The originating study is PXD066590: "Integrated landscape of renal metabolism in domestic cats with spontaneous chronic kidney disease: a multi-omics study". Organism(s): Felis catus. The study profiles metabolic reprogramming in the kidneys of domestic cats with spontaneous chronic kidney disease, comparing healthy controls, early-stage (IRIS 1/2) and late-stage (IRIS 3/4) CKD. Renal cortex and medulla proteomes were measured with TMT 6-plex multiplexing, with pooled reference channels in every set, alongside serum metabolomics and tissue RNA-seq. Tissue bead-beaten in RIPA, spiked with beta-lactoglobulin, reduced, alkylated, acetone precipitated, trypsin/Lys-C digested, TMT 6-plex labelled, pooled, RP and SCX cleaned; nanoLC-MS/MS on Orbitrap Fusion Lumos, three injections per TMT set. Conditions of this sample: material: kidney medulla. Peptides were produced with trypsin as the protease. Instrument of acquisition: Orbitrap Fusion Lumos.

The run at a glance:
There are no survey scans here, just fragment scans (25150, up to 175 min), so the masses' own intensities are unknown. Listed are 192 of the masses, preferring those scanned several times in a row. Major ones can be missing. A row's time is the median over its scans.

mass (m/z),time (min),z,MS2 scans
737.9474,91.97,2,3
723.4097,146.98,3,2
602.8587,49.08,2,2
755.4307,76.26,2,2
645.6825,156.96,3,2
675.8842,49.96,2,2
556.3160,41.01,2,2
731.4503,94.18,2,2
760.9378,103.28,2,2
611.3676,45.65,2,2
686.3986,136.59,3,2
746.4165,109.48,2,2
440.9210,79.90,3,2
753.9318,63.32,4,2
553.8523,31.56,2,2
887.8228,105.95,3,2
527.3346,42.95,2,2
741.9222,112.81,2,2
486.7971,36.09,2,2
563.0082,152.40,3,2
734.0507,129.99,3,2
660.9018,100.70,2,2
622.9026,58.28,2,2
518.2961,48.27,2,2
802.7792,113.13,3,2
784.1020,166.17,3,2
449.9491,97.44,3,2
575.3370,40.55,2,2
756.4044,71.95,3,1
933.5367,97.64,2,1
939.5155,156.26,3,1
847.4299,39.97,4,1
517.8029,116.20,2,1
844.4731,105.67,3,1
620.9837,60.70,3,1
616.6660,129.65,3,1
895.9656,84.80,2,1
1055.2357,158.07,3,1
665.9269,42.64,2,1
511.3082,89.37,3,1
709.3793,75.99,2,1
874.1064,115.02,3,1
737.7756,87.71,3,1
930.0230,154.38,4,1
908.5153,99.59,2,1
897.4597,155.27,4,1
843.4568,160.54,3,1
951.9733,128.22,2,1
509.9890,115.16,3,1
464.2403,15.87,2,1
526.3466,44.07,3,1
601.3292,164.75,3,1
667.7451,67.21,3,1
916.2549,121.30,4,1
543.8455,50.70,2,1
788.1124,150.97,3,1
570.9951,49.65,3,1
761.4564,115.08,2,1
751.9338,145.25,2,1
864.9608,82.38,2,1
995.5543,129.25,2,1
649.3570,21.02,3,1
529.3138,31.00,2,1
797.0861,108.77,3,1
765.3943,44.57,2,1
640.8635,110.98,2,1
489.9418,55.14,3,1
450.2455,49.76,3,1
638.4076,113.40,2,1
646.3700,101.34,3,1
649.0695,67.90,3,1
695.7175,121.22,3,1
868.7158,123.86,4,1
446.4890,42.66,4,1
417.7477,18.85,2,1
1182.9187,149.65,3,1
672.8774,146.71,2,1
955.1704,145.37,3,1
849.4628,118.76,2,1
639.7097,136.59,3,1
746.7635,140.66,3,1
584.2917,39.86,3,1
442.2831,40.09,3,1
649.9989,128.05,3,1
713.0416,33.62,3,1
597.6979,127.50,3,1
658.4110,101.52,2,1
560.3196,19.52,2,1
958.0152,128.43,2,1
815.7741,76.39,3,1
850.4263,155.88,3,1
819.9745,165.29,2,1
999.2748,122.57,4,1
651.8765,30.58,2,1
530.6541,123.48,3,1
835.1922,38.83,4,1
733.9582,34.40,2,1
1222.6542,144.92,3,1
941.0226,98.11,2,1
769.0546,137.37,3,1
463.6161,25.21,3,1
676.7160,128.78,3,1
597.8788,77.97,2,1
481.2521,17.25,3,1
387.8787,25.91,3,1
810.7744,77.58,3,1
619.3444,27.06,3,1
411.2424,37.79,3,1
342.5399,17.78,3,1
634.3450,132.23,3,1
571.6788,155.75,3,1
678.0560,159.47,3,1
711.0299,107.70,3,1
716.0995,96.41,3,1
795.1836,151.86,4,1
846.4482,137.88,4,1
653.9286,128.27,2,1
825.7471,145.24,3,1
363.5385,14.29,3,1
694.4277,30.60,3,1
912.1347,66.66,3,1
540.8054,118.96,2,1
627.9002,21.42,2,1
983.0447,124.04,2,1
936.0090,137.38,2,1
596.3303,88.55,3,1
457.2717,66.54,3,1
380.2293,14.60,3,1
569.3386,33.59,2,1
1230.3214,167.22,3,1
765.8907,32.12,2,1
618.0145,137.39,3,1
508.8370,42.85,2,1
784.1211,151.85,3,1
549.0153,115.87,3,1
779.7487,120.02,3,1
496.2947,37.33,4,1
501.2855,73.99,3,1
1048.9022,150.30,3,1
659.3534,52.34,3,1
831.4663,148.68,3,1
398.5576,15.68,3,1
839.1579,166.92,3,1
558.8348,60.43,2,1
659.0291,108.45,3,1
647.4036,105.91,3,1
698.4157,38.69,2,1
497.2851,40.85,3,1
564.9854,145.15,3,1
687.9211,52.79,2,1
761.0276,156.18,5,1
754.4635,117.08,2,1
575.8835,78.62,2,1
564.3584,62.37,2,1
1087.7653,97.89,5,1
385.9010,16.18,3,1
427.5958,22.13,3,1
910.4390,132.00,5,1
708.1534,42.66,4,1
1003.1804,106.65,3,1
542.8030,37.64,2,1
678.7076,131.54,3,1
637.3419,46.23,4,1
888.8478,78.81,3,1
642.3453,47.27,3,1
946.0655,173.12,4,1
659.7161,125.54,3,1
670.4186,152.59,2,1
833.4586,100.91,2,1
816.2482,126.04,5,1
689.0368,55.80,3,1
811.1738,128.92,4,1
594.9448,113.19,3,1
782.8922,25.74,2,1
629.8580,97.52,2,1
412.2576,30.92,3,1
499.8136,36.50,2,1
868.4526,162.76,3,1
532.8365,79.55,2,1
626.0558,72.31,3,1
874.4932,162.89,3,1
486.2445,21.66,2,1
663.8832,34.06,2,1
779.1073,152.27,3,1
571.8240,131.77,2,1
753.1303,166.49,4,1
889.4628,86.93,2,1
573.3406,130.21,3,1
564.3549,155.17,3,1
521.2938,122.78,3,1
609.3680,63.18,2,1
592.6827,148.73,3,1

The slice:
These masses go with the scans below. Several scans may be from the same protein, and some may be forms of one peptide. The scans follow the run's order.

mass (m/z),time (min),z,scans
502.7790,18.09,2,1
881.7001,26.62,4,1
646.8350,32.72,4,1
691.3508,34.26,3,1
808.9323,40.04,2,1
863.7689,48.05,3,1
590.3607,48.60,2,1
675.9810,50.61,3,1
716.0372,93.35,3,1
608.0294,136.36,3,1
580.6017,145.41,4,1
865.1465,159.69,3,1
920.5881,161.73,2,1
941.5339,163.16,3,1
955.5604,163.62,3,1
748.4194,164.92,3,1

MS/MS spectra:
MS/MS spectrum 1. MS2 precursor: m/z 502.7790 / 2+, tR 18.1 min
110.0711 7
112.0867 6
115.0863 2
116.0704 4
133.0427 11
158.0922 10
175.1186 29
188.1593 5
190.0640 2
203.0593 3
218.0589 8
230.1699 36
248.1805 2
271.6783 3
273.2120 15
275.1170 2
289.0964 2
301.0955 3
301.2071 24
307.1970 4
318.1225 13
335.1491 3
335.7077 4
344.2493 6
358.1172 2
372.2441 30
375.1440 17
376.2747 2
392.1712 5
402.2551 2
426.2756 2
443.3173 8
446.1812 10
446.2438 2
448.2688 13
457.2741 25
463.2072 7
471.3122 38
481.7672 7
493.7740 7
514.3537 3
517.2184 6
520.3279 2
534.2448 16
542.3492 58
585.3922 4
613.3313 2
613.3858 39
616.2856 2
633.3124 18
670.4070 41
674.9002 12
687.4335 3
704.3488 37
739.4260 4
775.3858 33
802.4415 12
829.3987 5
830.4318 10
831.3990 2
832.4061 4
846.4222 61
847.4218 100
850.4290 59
Likeliest peptide: [+229.1629]-AAVAAGC[+57.0215]R
Conf.: 99%
From: Cytosol aminopeptidase (LAP3, A0ABI7ZFA4)
Peak labels:
112.09 → imm(R-NH3)
133.04 → imm(C(cam))
158.09 → y_1-NH3
175.12 → y_1
190.06 → internal GC[+57.0215]-CO
218.06 → internal GC[+57.0215]
230.17 → tag ion
273.21 → a_1
289.10 → internal AGC[+57.0215]
301.21 → b_1
318.12 → y_2-NH3
335.15 → y_2
344.25 → a_2
372.24 → b_2
375.14 → y_3-NH3
392.17 → y_3
443.32 → a_3
446.18 → y_4-NH3
463.21 → y_4
471.31 → b_3
493.77 → parent-H2O^2
514.35 → a_4
517.22 → y_5-NH3
534.24 → y_5
542.35 → b_4
585.39 → a_5
613.39 → b_5
616.29 → y_6-NH3
633.31 → y_6
670.41 → b_6
704.35 → y_7
802.44 → a_7
830.43 → b_7

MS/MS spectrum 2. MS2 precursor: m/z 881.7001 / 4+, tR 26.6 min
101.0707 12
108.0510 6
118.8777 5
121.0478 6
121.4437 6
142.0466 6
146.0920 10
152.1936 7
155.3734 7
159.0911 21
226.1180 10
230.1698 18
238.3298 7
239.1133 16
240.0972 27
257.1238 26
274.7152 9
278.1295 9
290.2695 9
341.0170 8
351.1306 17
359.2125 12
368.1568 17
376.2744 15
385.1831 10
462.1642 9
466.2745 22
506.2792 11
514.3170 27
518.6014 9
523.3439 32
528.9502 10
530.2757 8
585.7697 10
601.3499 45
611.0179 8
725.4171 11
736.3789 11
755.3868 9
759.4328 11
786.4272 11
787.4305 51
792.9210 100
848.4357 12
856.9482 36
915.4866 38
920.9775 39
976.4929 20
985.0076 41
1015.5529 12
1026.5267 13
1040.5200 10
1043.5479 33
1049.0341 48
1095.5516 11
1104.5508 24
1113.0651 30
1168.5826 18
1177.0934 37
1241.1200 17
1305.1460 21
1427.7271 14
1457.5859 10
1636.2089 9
Likeliest peptide: [+229.1629]-GLNSWQQQQQQQQQPQQQQQQPRPPPR
Conf.: 99%
From: Tensin 1 (TNS1, A0ABI7Y9K7)
Peak labels:
101.07 → imm(Q)
159.09 → imm(W)
226.12 → internal QP
230.17 → tag ion
257.12 → internal QQ
385.18 → internal QQQ
466.27 → y_4
514.32 → b_3
528.95 → y_13^3
601.35 → b_4
759.43 → a_5
787.43 → b_5
792.92 → y_13^2
848.44 → y_14-NH3^2
856.95 → y_14^2
915.49 → b_6
920.98 → y_15^2
976.49 → y_16-NH3^2
985.01 → y_16^2
1015.55 → a_7
1026.53 → b_7-NH3
1040.52 → y_17-NH3^2
1043.55 → b_7
1049.03 → y_17^2
1104.55 → y_18-NH3^2
1113.07 → y_18^2
1168.58 → y_19-NH3^2
1177.09 → y_19^2
1241.12 → y_20^2
1305.15 → y_21^2
1427.73 → b_10

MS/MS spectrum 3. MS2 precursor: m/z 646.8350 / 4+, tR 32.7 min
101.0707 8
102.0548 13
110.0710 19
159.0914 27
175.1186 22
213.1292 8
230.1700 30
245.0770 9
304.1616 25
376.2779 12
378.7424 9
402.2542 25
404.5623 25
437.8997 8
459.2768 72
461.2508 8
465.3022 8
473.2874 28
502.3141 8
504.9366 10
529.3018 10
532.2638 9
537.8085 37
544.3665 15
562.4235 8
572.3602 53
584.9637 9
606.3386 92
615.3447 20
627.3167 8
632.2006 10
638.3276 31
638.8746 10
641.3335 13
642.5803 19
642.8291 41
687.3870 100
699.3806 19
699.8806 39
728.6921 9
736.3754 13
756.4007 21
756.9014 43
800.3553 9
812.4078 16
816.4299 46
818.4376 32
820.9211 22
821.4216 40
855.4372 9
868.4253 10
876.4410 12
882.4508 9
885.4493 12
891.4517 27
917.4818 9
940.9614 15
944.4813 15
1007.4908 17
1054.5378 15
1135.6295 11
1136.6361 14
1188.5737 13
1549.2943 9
Likeliest peptide: [+229.1629]-TAGIDEQENWHEGK[+229.1629]ENIR
Conf.: 99%
From: Cytosol aminopeptidase (LAP3, A0ABI7ZFA4)
Peak labels:
101.07 → imm(Q)
102.05 → imm(E)
110.07 → imm(H)
159.09 → imm(W)
175.12 → y_1
230.17 → tag ion
245.08 → internal DE
402.25 → b_2
404.56 → y_8^3
459.28 → b_3
473.29 → y_6^2
532.26 → y_15^4
537.81 → y_7^2
544.37 → a_4
572.36 → b_4
606.34 → y_8^2
642.58 → parent-NH3^4
642.83 → parent-NH3^4 isotope
687.39 → b_5
699.38 → y_9^2
756.40 → y_10^2
812.41 → y_11-NH3^2
816.43 → b_6
820.92 → y_11^2
821.42 → y_11^2 isotope
876.44 → y_12-NH3^2
940.96 → y_13-NH3^2
944.48 → b_7

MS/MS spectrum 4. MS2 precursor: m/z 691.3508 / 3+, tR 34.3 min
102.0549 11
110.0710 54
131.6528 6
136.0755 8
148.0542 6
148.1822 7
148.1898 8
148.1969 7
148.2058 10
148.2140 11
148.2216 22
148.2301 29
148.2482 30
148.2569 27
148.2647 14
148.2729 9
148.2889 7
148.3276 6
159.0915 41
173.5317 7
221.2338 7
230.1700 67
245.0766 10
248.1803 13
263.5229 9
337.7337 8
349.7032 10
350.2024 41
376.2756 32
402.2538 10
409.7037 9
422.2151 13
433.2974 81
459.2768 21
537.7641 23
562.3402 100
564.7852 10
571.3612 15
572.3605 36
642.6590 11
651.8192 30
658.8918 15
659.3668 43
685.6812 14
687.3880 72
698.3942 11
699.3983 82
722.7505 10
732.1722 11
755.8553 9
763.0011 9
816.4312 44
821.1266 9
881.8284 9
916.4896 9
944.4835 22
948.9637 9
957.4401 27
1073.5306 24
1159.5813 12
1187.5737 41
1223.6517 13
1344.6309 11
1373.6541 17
Compared with scan 3, the neutral mass is about 512.28 Da lighter. The peaks in common include that scan's b_2, b_3, b_4, b_5, b_6 and b_7. Moved by the same mass, divided by the ion's charge: that scan's y_8^2 to 350.20 (y_4^2 here), y_11^2 to 564.79 (y_7^2 here).
Likeliest peptide: [+229.1629]-TAGIDEQENWHEGK[+229.1629]
Conf.: 99%
From: Cytosol aminopeptidase (LAP3, A0ABI7ZFA4)
Peak labels:
102.05 → imm(E)
110.07 → imm(H)
159.09 → imm(W)
230.17 → tag ion
245.08 → internal DE
350.20 → y_4^2
376.28 → y_1
402.25 → b_2
433.30 → y_2
459.28 → b_3
562.34 → y_3
564.79 → y_7^2
572.36 → b_4
685.68 → parent-NH3^3
687.39 → b_5
699.40 → y_4
755.86 → b_11^2
816.43 → b_6
916.49 → a_7
944.48 → b_7
1073.53 → b_8
1159.58 → a_9
1187.57 → b_9
1373.65 → b_10

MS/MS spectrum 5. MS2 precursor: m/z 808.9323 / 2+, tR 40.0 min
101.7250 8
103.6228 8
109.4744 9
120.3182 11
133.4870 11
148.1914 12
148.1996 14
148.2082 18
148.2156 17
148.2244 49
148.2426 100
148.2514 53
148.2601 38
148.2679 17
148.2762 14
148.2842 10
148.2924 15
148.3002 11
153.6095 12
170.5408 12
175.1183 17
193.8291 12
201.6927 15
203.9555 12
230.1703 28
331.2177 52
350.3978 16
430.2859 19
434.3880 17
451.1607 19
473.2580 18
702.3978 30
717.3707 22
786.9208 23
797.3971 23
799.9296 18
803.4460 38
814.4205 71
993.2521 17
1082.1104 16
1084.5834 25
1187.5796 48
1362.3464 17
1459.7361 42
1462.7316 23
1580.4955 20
Likeliest peptide: [+229.1629]-TVGTNTPPSPGFGR
Conf.: 99%
From: Tensin 1 (TNS1, A0ABI7Y9K7)
Peak labels:
175.12 → y_1
230.17 → tag ion
331.22 → b_1
430.29 → b_2
702.40 → b_5
717.37 → y_7
797.40 → y_8-NH3
799.93 → parent-H2O^2
803.45 → b_6
814.42 → y_8
1084.58 → b_9
1187.58 → y_12

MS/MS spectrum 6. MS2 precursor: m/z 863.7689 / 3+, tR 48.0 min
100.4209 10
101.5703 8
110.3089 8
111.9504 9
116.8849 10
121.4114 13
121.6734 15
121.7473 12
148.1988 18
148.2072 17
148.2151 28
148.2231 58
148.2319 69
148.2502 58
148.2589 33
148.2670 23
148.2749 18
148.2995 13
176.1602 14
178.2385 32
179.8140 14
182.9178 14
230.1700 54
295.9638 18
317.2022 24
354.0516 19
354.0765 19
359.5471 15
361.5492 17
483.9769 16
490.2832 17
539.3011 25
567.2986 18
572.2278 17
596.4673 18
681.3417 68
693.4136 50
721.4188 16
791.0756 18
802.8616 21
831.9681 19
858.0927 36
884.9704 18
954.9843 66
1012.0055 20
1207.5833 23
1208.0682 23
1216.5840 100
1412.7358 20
Likeliest peptide: [+229.1629]-SSYNPGENVQFQC[+57.0215]RPGYK[+229.1629]
Conf.: 90%
From: Membrane cofactor protein (LOC102899273, A0ABI7W837)
Peak labels:
230.17 → tag ion
317.20 → b_1
539.30 → a_3
567.30 → b_3
681.34 → b_4
693.41 → y_4
858.09 → parent-NH3^3
954.98 → y_14^2
1012.01 → y_15^2
1412.74 → y_9

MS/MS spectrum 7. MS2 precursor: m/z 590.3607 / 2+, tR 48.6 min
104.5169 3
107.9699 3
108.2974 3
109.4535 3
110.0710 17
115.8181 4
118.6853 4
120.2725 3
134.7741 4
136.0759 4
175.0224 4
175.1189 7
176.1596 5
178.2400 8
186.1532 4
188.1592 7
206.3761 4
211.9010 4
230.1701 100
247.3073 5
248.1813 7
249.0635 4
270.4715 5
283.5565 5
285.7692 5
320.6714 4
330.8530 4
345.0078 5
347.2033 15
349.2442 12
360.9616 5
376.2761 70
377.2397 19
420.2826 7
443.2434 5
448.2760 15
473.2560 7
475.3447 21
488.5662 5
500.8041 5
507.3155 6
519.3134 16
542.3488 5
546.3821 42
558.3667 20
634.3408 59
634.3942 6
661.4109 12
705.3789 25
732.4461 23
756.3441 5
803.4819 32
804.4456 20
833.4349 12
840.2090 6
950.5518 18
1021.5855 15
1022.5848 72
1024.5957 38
Likeliest peptide: [+229.1629]-FAADAVK[+229.1629]
Conf.: 99%
From: Transaldolase (TALDO1, A0ABI7W701)
Peak labels:
230.17 → tag ion
349.24 → a_1
376.28 → y_1
377.24 → b_1
420.28 → a_2
448.28 → b_2
475.34 → y_2
519.31 → b_3
546.38 → y_3
634.34 → b_4
661.41 → y_4
705.38 → b_5
732.45 → y_5
803.48 → y_6
804.45 → b_6

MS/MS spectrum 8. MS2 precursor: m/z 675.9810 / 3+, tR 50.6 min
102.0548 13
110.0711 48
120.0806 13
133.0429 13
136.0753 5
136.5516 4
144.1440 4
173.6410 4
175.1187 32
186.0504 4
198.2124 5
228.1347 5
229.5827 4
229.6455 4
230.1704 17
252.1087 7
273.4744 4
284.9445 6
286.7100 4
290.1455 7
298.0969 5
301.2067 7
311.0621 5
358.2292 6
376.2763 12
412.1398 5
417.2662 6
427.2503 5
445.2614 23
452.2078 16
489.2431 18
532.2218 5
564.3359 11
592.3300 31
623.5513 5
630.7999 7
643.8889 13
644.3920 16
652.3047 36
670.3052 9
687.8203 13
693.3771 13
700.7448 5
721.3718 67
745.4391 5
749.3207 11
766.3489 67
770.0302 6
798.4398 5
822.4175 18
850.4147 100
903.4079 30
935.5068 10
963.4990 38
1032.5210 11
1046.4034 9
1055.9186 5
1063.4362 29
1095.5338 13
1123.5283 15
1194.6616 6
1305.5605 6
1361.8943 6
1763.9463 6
Likeliest peptide: [+229.1629]-GASFEELC[+57.0215]HNYAQDR
Conf.: 99%
From: Myosin XVIIIA (MYO18A, A0ABI8AKE7)
Peak labels:
102.05 → imm(E)
110.07 → imm(H)
120.08 → imm(F)
133.04 → imm(C(cam))
136.08 → imm(Y)
175.12 → y_1
230.17 → tag ion
252.11 → internal HN
290.15 → y_2
298.10 → internal C[+57.0215]H
358.23 → b_2
412.14 → internal C[+57.0215]HN
417.27 → a_3
427.25 → b_3-H2O
445.26 → b_3
452.21 → y_7^2
489.24 → y_4
532.22 → y_8^2
564.34 → a_4
592.33 → b_4
630.80 → b_9^2
652.30 → y_5
670.31 → parent-NH3^3
687.82 → b_10^2
693.38 → a_5
721.37 → b_5
749.32 → y_6-NH3
766.35 → y_6
822.42 → a_6
850.41 → b_6
903.41 → y_7
935.51 → a_7
963.50 → b_7
1046.40 → y_8-NH3
1063.44 → y_8
1095.53 → a_8
1123.53 → b_8
1305.56 → y_10

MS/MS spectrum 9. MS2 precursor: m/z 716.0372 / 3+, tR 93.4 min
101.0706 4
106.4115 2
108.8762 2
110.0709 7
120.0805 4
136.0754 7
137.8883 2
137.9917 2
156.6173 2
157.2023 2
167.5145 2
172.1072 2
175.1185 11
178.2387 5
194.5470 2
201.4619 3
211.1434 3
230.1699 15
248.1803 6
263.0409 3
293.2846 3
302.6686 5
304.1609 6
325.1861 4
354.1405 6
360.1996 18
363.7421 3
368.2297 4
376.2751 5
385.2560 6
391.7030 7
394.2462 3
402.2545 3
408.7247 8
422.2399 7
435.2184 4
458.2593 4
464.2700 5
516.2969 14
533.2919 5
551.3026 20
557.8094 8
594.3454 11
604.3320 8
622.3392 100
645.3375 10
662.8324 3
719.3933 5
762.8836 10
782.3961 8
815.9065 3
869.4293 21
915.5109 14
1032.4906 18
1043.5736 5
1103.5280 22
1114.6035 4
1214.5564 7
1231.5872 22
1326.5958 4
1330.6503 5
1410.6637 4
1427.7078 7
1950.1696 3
Likeliest peptide: [+229.1629]-SFSAPPVQAYSHEMPLR
Conf.: 99%
From: Tensin 1 (TNS1, A0ABI7Y9K7)
Peak labels:
101.07 → imm(Q)
110.07 → imm(H)
120.08 → imm(F)
136.08 → imm(Y)
175.12 → y_1
211.14 → internal PL
230.17 → tag ion
325.19 → internal PVQ
354.14 → internal SHE
368.23 → y_3-NH3
385.26 → y_3
391.70 → y_6^2
422.24 → internal PPVQ
435.22 → y_7^2
464.27 → b_2
516.30 → y_4
533.29 → b_3-H2O
551.30 → b_3
594.35 → a_4
604.33 → b_4-H2O
622.34 → b_4
645.34 → y_5
719.39 → b_5
762.88 → y_13^2
782.40 → y_6
815.91 → b_13^2
869.43 → y_7
915.51 → b_7
1032.49 → y_8
1043.57 → b_8
1103.53 → y_9
1114.60 → b_9
1214.56 → y_10-NH3
1231.59 → y_10
1330.65 → y_11
1427.71 → y_12

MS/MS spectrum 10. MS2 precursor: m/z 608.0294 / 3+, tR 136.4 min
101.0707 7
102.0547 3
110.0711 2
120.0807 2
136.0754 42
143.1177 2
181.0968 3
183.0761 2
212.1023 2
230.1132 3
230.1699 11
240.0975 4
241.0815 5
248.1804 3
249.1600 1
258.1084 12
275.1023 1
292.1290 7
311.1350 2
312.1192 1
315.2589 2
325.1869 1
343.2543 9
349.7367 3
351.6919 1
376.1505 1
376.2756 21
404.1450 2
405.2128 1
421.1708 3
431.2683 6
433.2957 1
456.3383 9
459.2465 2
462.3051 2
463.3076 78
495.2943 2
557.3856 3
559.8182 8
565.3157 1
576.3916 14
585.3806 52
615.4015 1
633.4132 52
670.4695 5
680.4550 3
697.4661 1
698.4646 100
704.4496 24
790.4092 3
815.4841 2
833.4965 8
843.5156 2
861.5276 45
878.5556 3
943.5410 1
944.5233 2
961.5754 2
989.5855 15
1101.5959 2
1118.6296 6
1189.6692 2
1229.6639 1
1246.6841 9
Likeliest peptide: [+229.1629]-LIELYQEAGISK[+229.1629]
Conf.: 99%
From: Transaldolase (TALDO1, A0ABI7W701)
Peak labels:
101.07 → imm(Q)
102.05 → imm(E)
136.08 → imm(Y)
230.11 → internal QE-CO
230.17 → tag ion
240.10 → internal QE-H2O
258.11 → internal QE
292.13 → internal YQ
315.26 → a_1
343.25 → b_1
376.28 → y_1
405.21 → internal LYQ
421.17 → internal YQE
456.34 → b_2
463.31 → y_2
557.39 → a_3
576.39 → y_3
585.38 → b_3
615.40 → y_4-H2O
633.41 → y_4
670.47 → a_4
680.46 → b_4-H2O
698.46 → b_4
704.45 → y_5
815.48 → y_6-H2O
833.50 → y_6
843.52 → b_5-H2O
861.53 → b_5
943.54 → y_7-H2O
944.52 → y_7-NH3
989.59 → b_6
1101.60 → b_7-NH3
1118.63 → b_7
1189.67 → b_8
1229.66 → b_9-NH3
1246.68 → b_9

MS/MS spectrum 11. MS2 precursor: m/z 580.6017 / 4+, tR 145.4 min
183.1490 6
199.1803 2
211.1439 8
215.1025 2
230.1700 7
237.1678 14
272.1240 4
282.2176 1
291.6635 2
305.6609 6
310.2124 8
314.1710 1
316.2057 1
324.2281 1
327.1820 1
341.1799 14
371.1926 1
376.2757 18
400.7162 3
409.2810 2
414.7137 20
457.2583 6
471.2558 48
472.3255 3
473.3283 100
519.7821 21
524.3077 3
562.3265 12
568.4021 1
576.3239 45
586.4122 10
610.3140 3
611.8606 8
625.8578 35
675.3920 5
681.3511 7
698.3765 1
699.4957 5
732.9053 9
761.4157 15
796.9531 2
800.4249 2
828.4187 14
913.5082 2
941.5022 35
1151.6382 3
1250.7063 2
Likeliest peptide: [+229.1629]-ENHAFLPIVVDGVLLPK[+229.1629]
Conf.: 99%
From: Carboxylic ester hydrolase (CES-K1, Q766D7)
Peak labels:
183.15 → internal LP-CO
211.14 → internal LP
215.10 → internal VD
230.17 → tag ion
237.17 → y_2^2
272.12 → internal VDG
305.66 → b_3^2
310.21 → internal PIV
314.17 → internal VVD
324.23 → internal LPI
341.18 → b_4^2
371.19 → internal VVDG
376.28 → y_1
409.28 → internal PIVV
414.71 → b_5^2
471.26 → b_6^2
473.33 → y_2
519.78 → b_7^2
524.31 → internal PIVVD
568.40 → y_3-H2O
576.32 → b_8^2
586.41 → y_3
610.31 → b_3
625.86 → b_9^2
675.39 → b_10^2
681.35 → b_4
699.50 → y_4
732.91 → b_11^2
761.42 → b_12^2
800.42 → a_5
828.42 → b_5
913.51 → a_6
941.50 → b_6
1151.64 → b_8
1250.71 → b_9

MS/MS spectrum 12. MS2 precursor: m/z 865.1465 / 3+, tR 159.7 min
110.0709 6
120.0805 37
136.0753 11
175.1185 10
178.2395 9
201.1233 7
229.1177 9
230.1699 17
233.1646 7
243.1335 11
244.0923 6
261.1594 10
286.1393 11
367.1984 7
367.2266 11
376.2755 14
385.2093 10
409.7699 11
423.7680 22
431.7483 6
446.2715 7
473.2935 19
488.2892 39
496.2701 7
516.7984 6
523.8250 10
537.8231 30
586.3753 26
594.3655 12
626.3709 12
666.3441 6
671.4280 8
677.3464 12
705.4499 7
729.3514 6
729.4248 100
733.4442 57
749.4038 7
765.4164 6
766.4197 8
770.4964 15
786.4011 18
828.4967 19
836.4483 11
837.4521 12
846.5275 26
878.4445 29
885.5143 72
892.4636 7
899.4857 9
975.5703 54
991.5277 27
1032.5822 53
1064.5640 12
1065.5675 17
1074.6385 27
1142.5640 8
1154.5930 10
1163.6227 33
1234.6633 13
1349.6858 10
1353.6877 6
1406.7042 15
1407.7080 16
Likeliest peptide: K[+229.1629]DLFLEVLGDAMFGVPSVTVAR
Conf.: 95%
From: Carboxylic ester hydrolase (CES-K1, Q766D7)
Peak labels:
120.08 → imm(F)
175.12 → y_1
201.12 → internal VT
229.12 → internal DL
230.17 → tag ion
233.16 → internal LF-CO
243.13 → internal LE
244.09 → internal GDA
261.16 → internal LF
286.14 → internal LGD
367.23 → b_4^2
385.21 → internal VLGD
423.77 → b_5^2
446.27 → y_4
473.29 → b_2
488.29 → b_6^2
516.80 → y_10^2
537.82 → b_7^2
586.38 → b_3
594.37 → b_8^2
666.34 → y_13-H2O^2
705.45 → a_4
729.42 → y_7
733.44 → b_4
828.50 → y_8
846.53 → b_5
885.51 → y_9
975.57 → b_6
1032.58 → y_10
1074.64 → b_7
1163.62 → y_11
1234.66 → y_12
1349.69 → y_13
1406.70 → y_14
1407.71 → y_14 isotope

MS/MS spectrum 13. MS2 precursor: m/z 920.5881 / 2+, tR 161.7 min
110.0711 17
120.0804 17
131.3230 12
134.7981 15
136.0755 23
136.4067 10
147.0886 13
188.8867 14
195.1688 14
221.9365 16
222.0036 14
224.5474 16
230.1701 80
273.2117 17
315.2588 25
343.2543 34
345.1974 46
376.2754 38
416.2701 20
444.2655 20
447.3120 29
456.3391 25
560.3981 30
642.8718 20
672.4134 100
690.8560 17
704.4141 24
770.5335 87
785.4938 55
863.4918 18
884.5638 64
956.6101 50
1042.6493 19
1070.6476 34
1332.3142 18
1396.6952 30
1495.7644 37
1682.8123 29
Likeliest peptide: [+229.1629]-ILTDIVWPIIAK[+229.1629]
Conf.: 99%
From: BHLH domain-containing protein (COASY, A0ABI7X255)
Peak labels:
230.17 → tag ion
315.26 → a_1
343.25 → b_1
376.28 → y_1
447.31 → y_2
456.34 → b_2
560.40 → y_3
672.41 → b_4
770.53 → y_5
785.49 → b_5
884.56 → b_6
956.61 → y_6
1042.65 → a_7
1070.65 → b_7

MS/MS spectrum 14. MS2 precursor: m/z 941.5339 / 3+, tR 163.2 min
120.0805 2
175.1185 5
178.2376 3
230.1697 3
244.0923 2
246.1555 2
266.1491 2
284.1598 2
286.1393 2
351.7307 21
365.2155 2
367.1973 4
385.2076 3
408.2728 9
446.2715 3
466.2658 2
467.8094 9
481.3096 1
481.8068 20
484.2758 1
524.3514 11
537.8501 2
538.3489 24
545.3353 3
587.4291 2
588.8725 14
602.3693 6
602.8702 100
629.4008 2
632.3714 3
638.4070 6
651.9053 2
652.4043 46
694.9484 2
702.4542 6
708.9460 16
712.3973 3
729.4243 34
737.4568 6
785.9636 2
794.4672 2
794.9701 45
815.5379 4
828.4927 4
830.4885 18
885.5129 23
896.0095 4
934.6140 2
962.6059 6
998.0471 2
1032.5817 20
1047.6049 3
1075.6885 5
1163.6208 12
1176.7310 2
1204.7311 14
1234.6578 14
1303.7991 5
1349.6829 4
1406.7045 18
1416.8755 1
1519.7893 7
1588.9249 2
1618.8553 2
Compared with scan 12, the neutral mass is about 229.16 Da heavier. Shared peaks include that scan's y_7, y_8, y_9, y_10, y_11, y_12, y_13 and y_14. Moved by the same mass, divided by the ion's charge: scan 12's b_2 to 702.45, b_3 to 815.54, b_4 to 962.61, b_4^2 to 481.81, b_5 to 1075.69.
Likeliest peptide: [+229.1629]-K[+229.1629]DLFLEVLGDAMFGVPSVTVAR
Conf.: 99%
From: Carboxylic ester hydrolase (CES-K1, Q766D7)
Peak labels:
120.08 → imm(F)
175.12 → y_1
230.17 → tag ion
244.09 → internal GDA
246.16 → y_2
266.15 → internal VPS-H2O
284.16 → internal VPS
286.14 → internal LGD
351.73 → b_2^2
365.22 → y_7^2
385.21 → internal VLGD
408.27 → b_3^2
446.27 → y_4
481.81 → b_4^2
484.28 → internal PSVTV
538.35 → b_5^2
545.34 → y_5
587.43 → b_1
602.87 → b_6^2
632.37 → y_6
652.40 → b_7^2
702.45 → b_2
708.95 → b_8^2
712.40 → y_7-NH3
729.42 → y_7
737.46 → b_9^2
785.96 → b_10-H2O^2
794.97 → b_10^2
815.54 → b_3
828.49 → y_8
830.49 → b_11^2
885.51 → y_9
896.01 → b_12^2
934.61 → a_4
962.61 → b_4
998.05 → b_14^2
1032.58 → y_10
1075.69 → b_5
1163.62 → y_11
1176.73 → a_6
1204.73 → b_6
1234.66 → y_12
1303.80 → b_7
1349.68 → y_13
1406.70 → y_14
1416.88 → b_8
1519.79 → y_15
1588.92 → b_10
1618.86 → y_16

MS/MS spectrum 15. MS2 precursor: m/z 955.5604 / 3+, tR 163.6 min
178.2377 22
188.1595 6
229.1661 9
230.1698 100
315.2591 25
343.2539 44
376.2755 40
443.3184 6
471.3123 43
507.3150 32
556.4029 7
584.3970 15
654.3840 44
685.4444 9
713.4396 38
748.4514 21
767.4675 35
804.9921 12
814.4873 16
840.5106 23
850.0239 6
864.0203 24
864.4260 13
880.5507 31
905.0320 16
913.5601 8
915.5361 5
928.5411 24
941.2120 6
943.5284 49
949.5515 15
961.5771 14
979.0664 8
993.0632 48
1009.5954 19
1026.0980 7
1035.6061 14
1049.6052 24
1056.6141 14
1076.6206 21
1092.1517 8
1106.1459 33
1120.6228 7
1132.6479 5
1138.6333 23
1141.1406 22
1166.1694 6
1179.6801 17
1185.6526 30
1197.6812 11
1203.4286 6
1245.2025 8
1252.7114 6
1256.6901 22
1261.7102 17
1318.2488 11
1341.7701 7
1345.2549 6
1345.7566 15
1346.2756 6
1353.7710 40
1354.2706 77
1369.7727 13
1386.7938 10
Likeliest peptide: [+229.1629]-LQLETEIEALK[+229.1629]EELLFMK[+229.1629]
Conf.: 99%
From: IF rod domain-containing protein (KRT18, A0ABI8AM73)
Peak labels:
230.17 → tag ion
315.26 → a_1
343.25 → b_1
376.28 → y_1
443.32 → a_2
471.31 → b_2
507.32 → y_2
556.40 → a_3
584.40 → b_3
654.38 → y_3
685.44 → a_4
713.44 → b_4
748.45 → y_8^2
767.47 → y_4
804.99 → y_9^2
814.49 → b_5
840.51 → y_10^2
864.02 → b_11^2
880.55 → y_5
905.03 → y_11^2
915.54 → a_6
928.54 → b_12^2
943.53 → b_6
949.55 → parent-H2O^3
961.58 → y_12^2
993.06 → b_13^2
1009.60 → y_6
1026.10 → y_13^2
1049.61 → b_14^2
1056.61 → b_7
1076.62 → y_14^2
1106.15 → b_15^2
1120.62 → y_7-H2O
1138.63 → y_7
1141.14 → y_15^2
1179.68 → b_16^2
1185.65 → b_8
1197.68 → y_16^2
1245.20 → b_17^2
1252.71 → y_17-H2O^2
1256.69 → b_9
1261.71 → y_17^2
1369.77 → b_10

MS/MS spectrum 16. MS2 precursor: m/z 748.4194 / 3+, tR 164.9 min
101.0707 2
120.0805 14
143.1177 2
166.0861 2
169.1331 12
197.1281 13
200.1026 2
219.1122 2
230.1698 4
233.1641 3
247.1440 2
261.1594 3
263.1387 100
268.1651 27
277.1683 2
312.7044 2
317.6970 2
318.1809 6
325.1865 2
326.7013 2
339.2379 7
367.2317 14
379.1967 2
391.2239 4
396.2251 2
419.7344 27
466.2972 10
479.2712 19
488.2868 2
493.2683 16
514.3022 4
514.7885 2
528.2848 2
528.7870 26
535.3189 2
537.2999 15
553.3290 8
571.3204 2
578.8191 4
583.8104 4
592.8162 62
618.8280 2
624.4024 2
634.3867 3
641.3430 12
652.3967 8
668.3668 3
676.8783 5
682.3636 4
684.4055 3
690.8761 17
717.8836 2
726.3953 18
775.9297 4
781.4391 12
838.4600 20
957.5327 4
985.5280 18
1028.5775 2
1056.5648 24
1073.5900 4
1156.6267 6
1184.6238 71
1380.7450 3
Likeliest peptide: [+229.1629]-HVSVEGFAQPVAVFLGIPF
Conf.: 99%
From: Carboxylic ester hydrolase (CES-K1, Q766D7)
Peak labels:
101.07 → imm(Q)
120.08 → imm(F)
166.09 → y_1
169.13 → internal PV-CO
197.13 → internal PV
200.10 → internal AQ
219.11 → internal FA
230.17 → tag ion
233.16 → internal FL-CO
247.14 → internal VF
261.16 → internal FL
263.14 → y_2
268.17 → b_3-H2O^2
277.17 → b_3^2
317.70 → b_4-H2O^2
318.18 → internal AVF
325.19 → internal QPV
326.70 → b_4^2
339.24 → a_1
367.23 → b_1
391.22 → b_5^2
396.23 → internal AQPV
419.73 → b_6^2
466.30 → b_2
493.27 → b_7^2
514.30 → internal PVAVF
528.79 → b_8^2
535.32 → b_3-H2O
553.33 → b_3
583.81 → b_9-H2O^2
592.82 → b_9^2
624.40 → a_4
634.39 → b_4-H2O
641.34 → b_10^2
652.40 → b_4
682.36 → b_11-NH3^2
690.88 → b_11^2
717.88 → b_12-NH3^2
726.40 → b_12^2
775.93 → b_13^2
781.44 → b_5
838.46 → b_6
957.53 → a_7
985.53 → b_7
1028.58 → a_8
1056.56 → b_8
1156.63 → a_9
1184.62 → b_9
1380.75 → b_11

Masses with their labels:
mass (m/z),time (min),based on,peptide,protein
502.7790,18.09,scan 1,[+229.1629]-AAVAAGC[+57.0215]R,LAP3
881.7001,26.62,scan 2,[+229.1629]-GLNSWQQQQQQQQQPQQQQQQPRPPPR,TNS1
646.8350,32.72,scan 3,[+229.1629]-TAGIDEQENWHEGK[+229.1629]ENIR,LAP3
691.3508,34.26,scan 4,[+229.1629]-TAGIDEQENWHEGK[+229.1629],LAP3
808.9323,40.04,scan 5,[+229.1629]-TVGTNTPPSPGFGR,TNS1
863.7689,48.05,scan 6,[+229.1629]-SSYNPGENVQFQC[+57.0215]RPGYK[+229.1629],Membrane cofactor protein (A0ABI7W837)
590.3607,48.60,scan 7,[+229.1629]-FAADAVK[+229.1629],TALDO1
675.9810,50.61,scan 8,[+229.1629]-GASFEELC[+57.0215]HNYAQDR,MYO18A
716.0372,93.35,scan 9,[+229.1629]-SFSAPPVQAYSHEMPLR,TNS1
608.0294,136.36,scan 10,[+229.1629]-LIELYQEAGISK[+229.1629],TALDO1
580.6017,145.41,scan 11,[+229.1629]-ENHAFLPIVVDGVLLPK[+229.1629],CES-K1
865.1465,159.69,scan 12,K[+229.1629]DLFLEVLGDAMFGVPSVTVAR,CES-K1
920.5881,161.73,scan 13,[+229.1629]-ILTDIVWPIIAK[+229.1629],COASY
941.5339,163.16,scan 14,[+229.1629]-K[+229.1629]DLFLEVLGDAMFGVPSVTVAR,CES-K1
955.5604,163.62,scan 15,[+229.1629]-LQLETEIEALK[+229.1629]EELLFMK[+229.1629],KRT18
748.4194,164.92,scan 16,[+229.1629]-HVSVEGFAQPVAVFLGIPF,CES-K1

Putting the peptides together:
- Scans 1, 3 and 4: 3 peptides of Cytosol aminopeptidase (LAP3, A0ABI7ZFA4). These scans cover residues 105-130 of its 519 residues.
- Scans 2, 5 and 9: 3 peptides of Tensin 1 (TNS1, A0ABI7Y9K7). These scans cover residues 792-818, 1213-1229 and 1350-1363 of its 1901 residues.
- Scans 7 and 10: 2 peptides of Transaldolase (TALDO1, A0ABI7W701). These scans cover residues 125-136 and 342-348 of its 364 residues.
- Scans 11, 12, 14 and 16: 3 peptides of Carboxylic ester hydrolase (CES-K1, Q766D7). These scans cover residues 38-56, 314-330 and 413-434 of its 566 residues.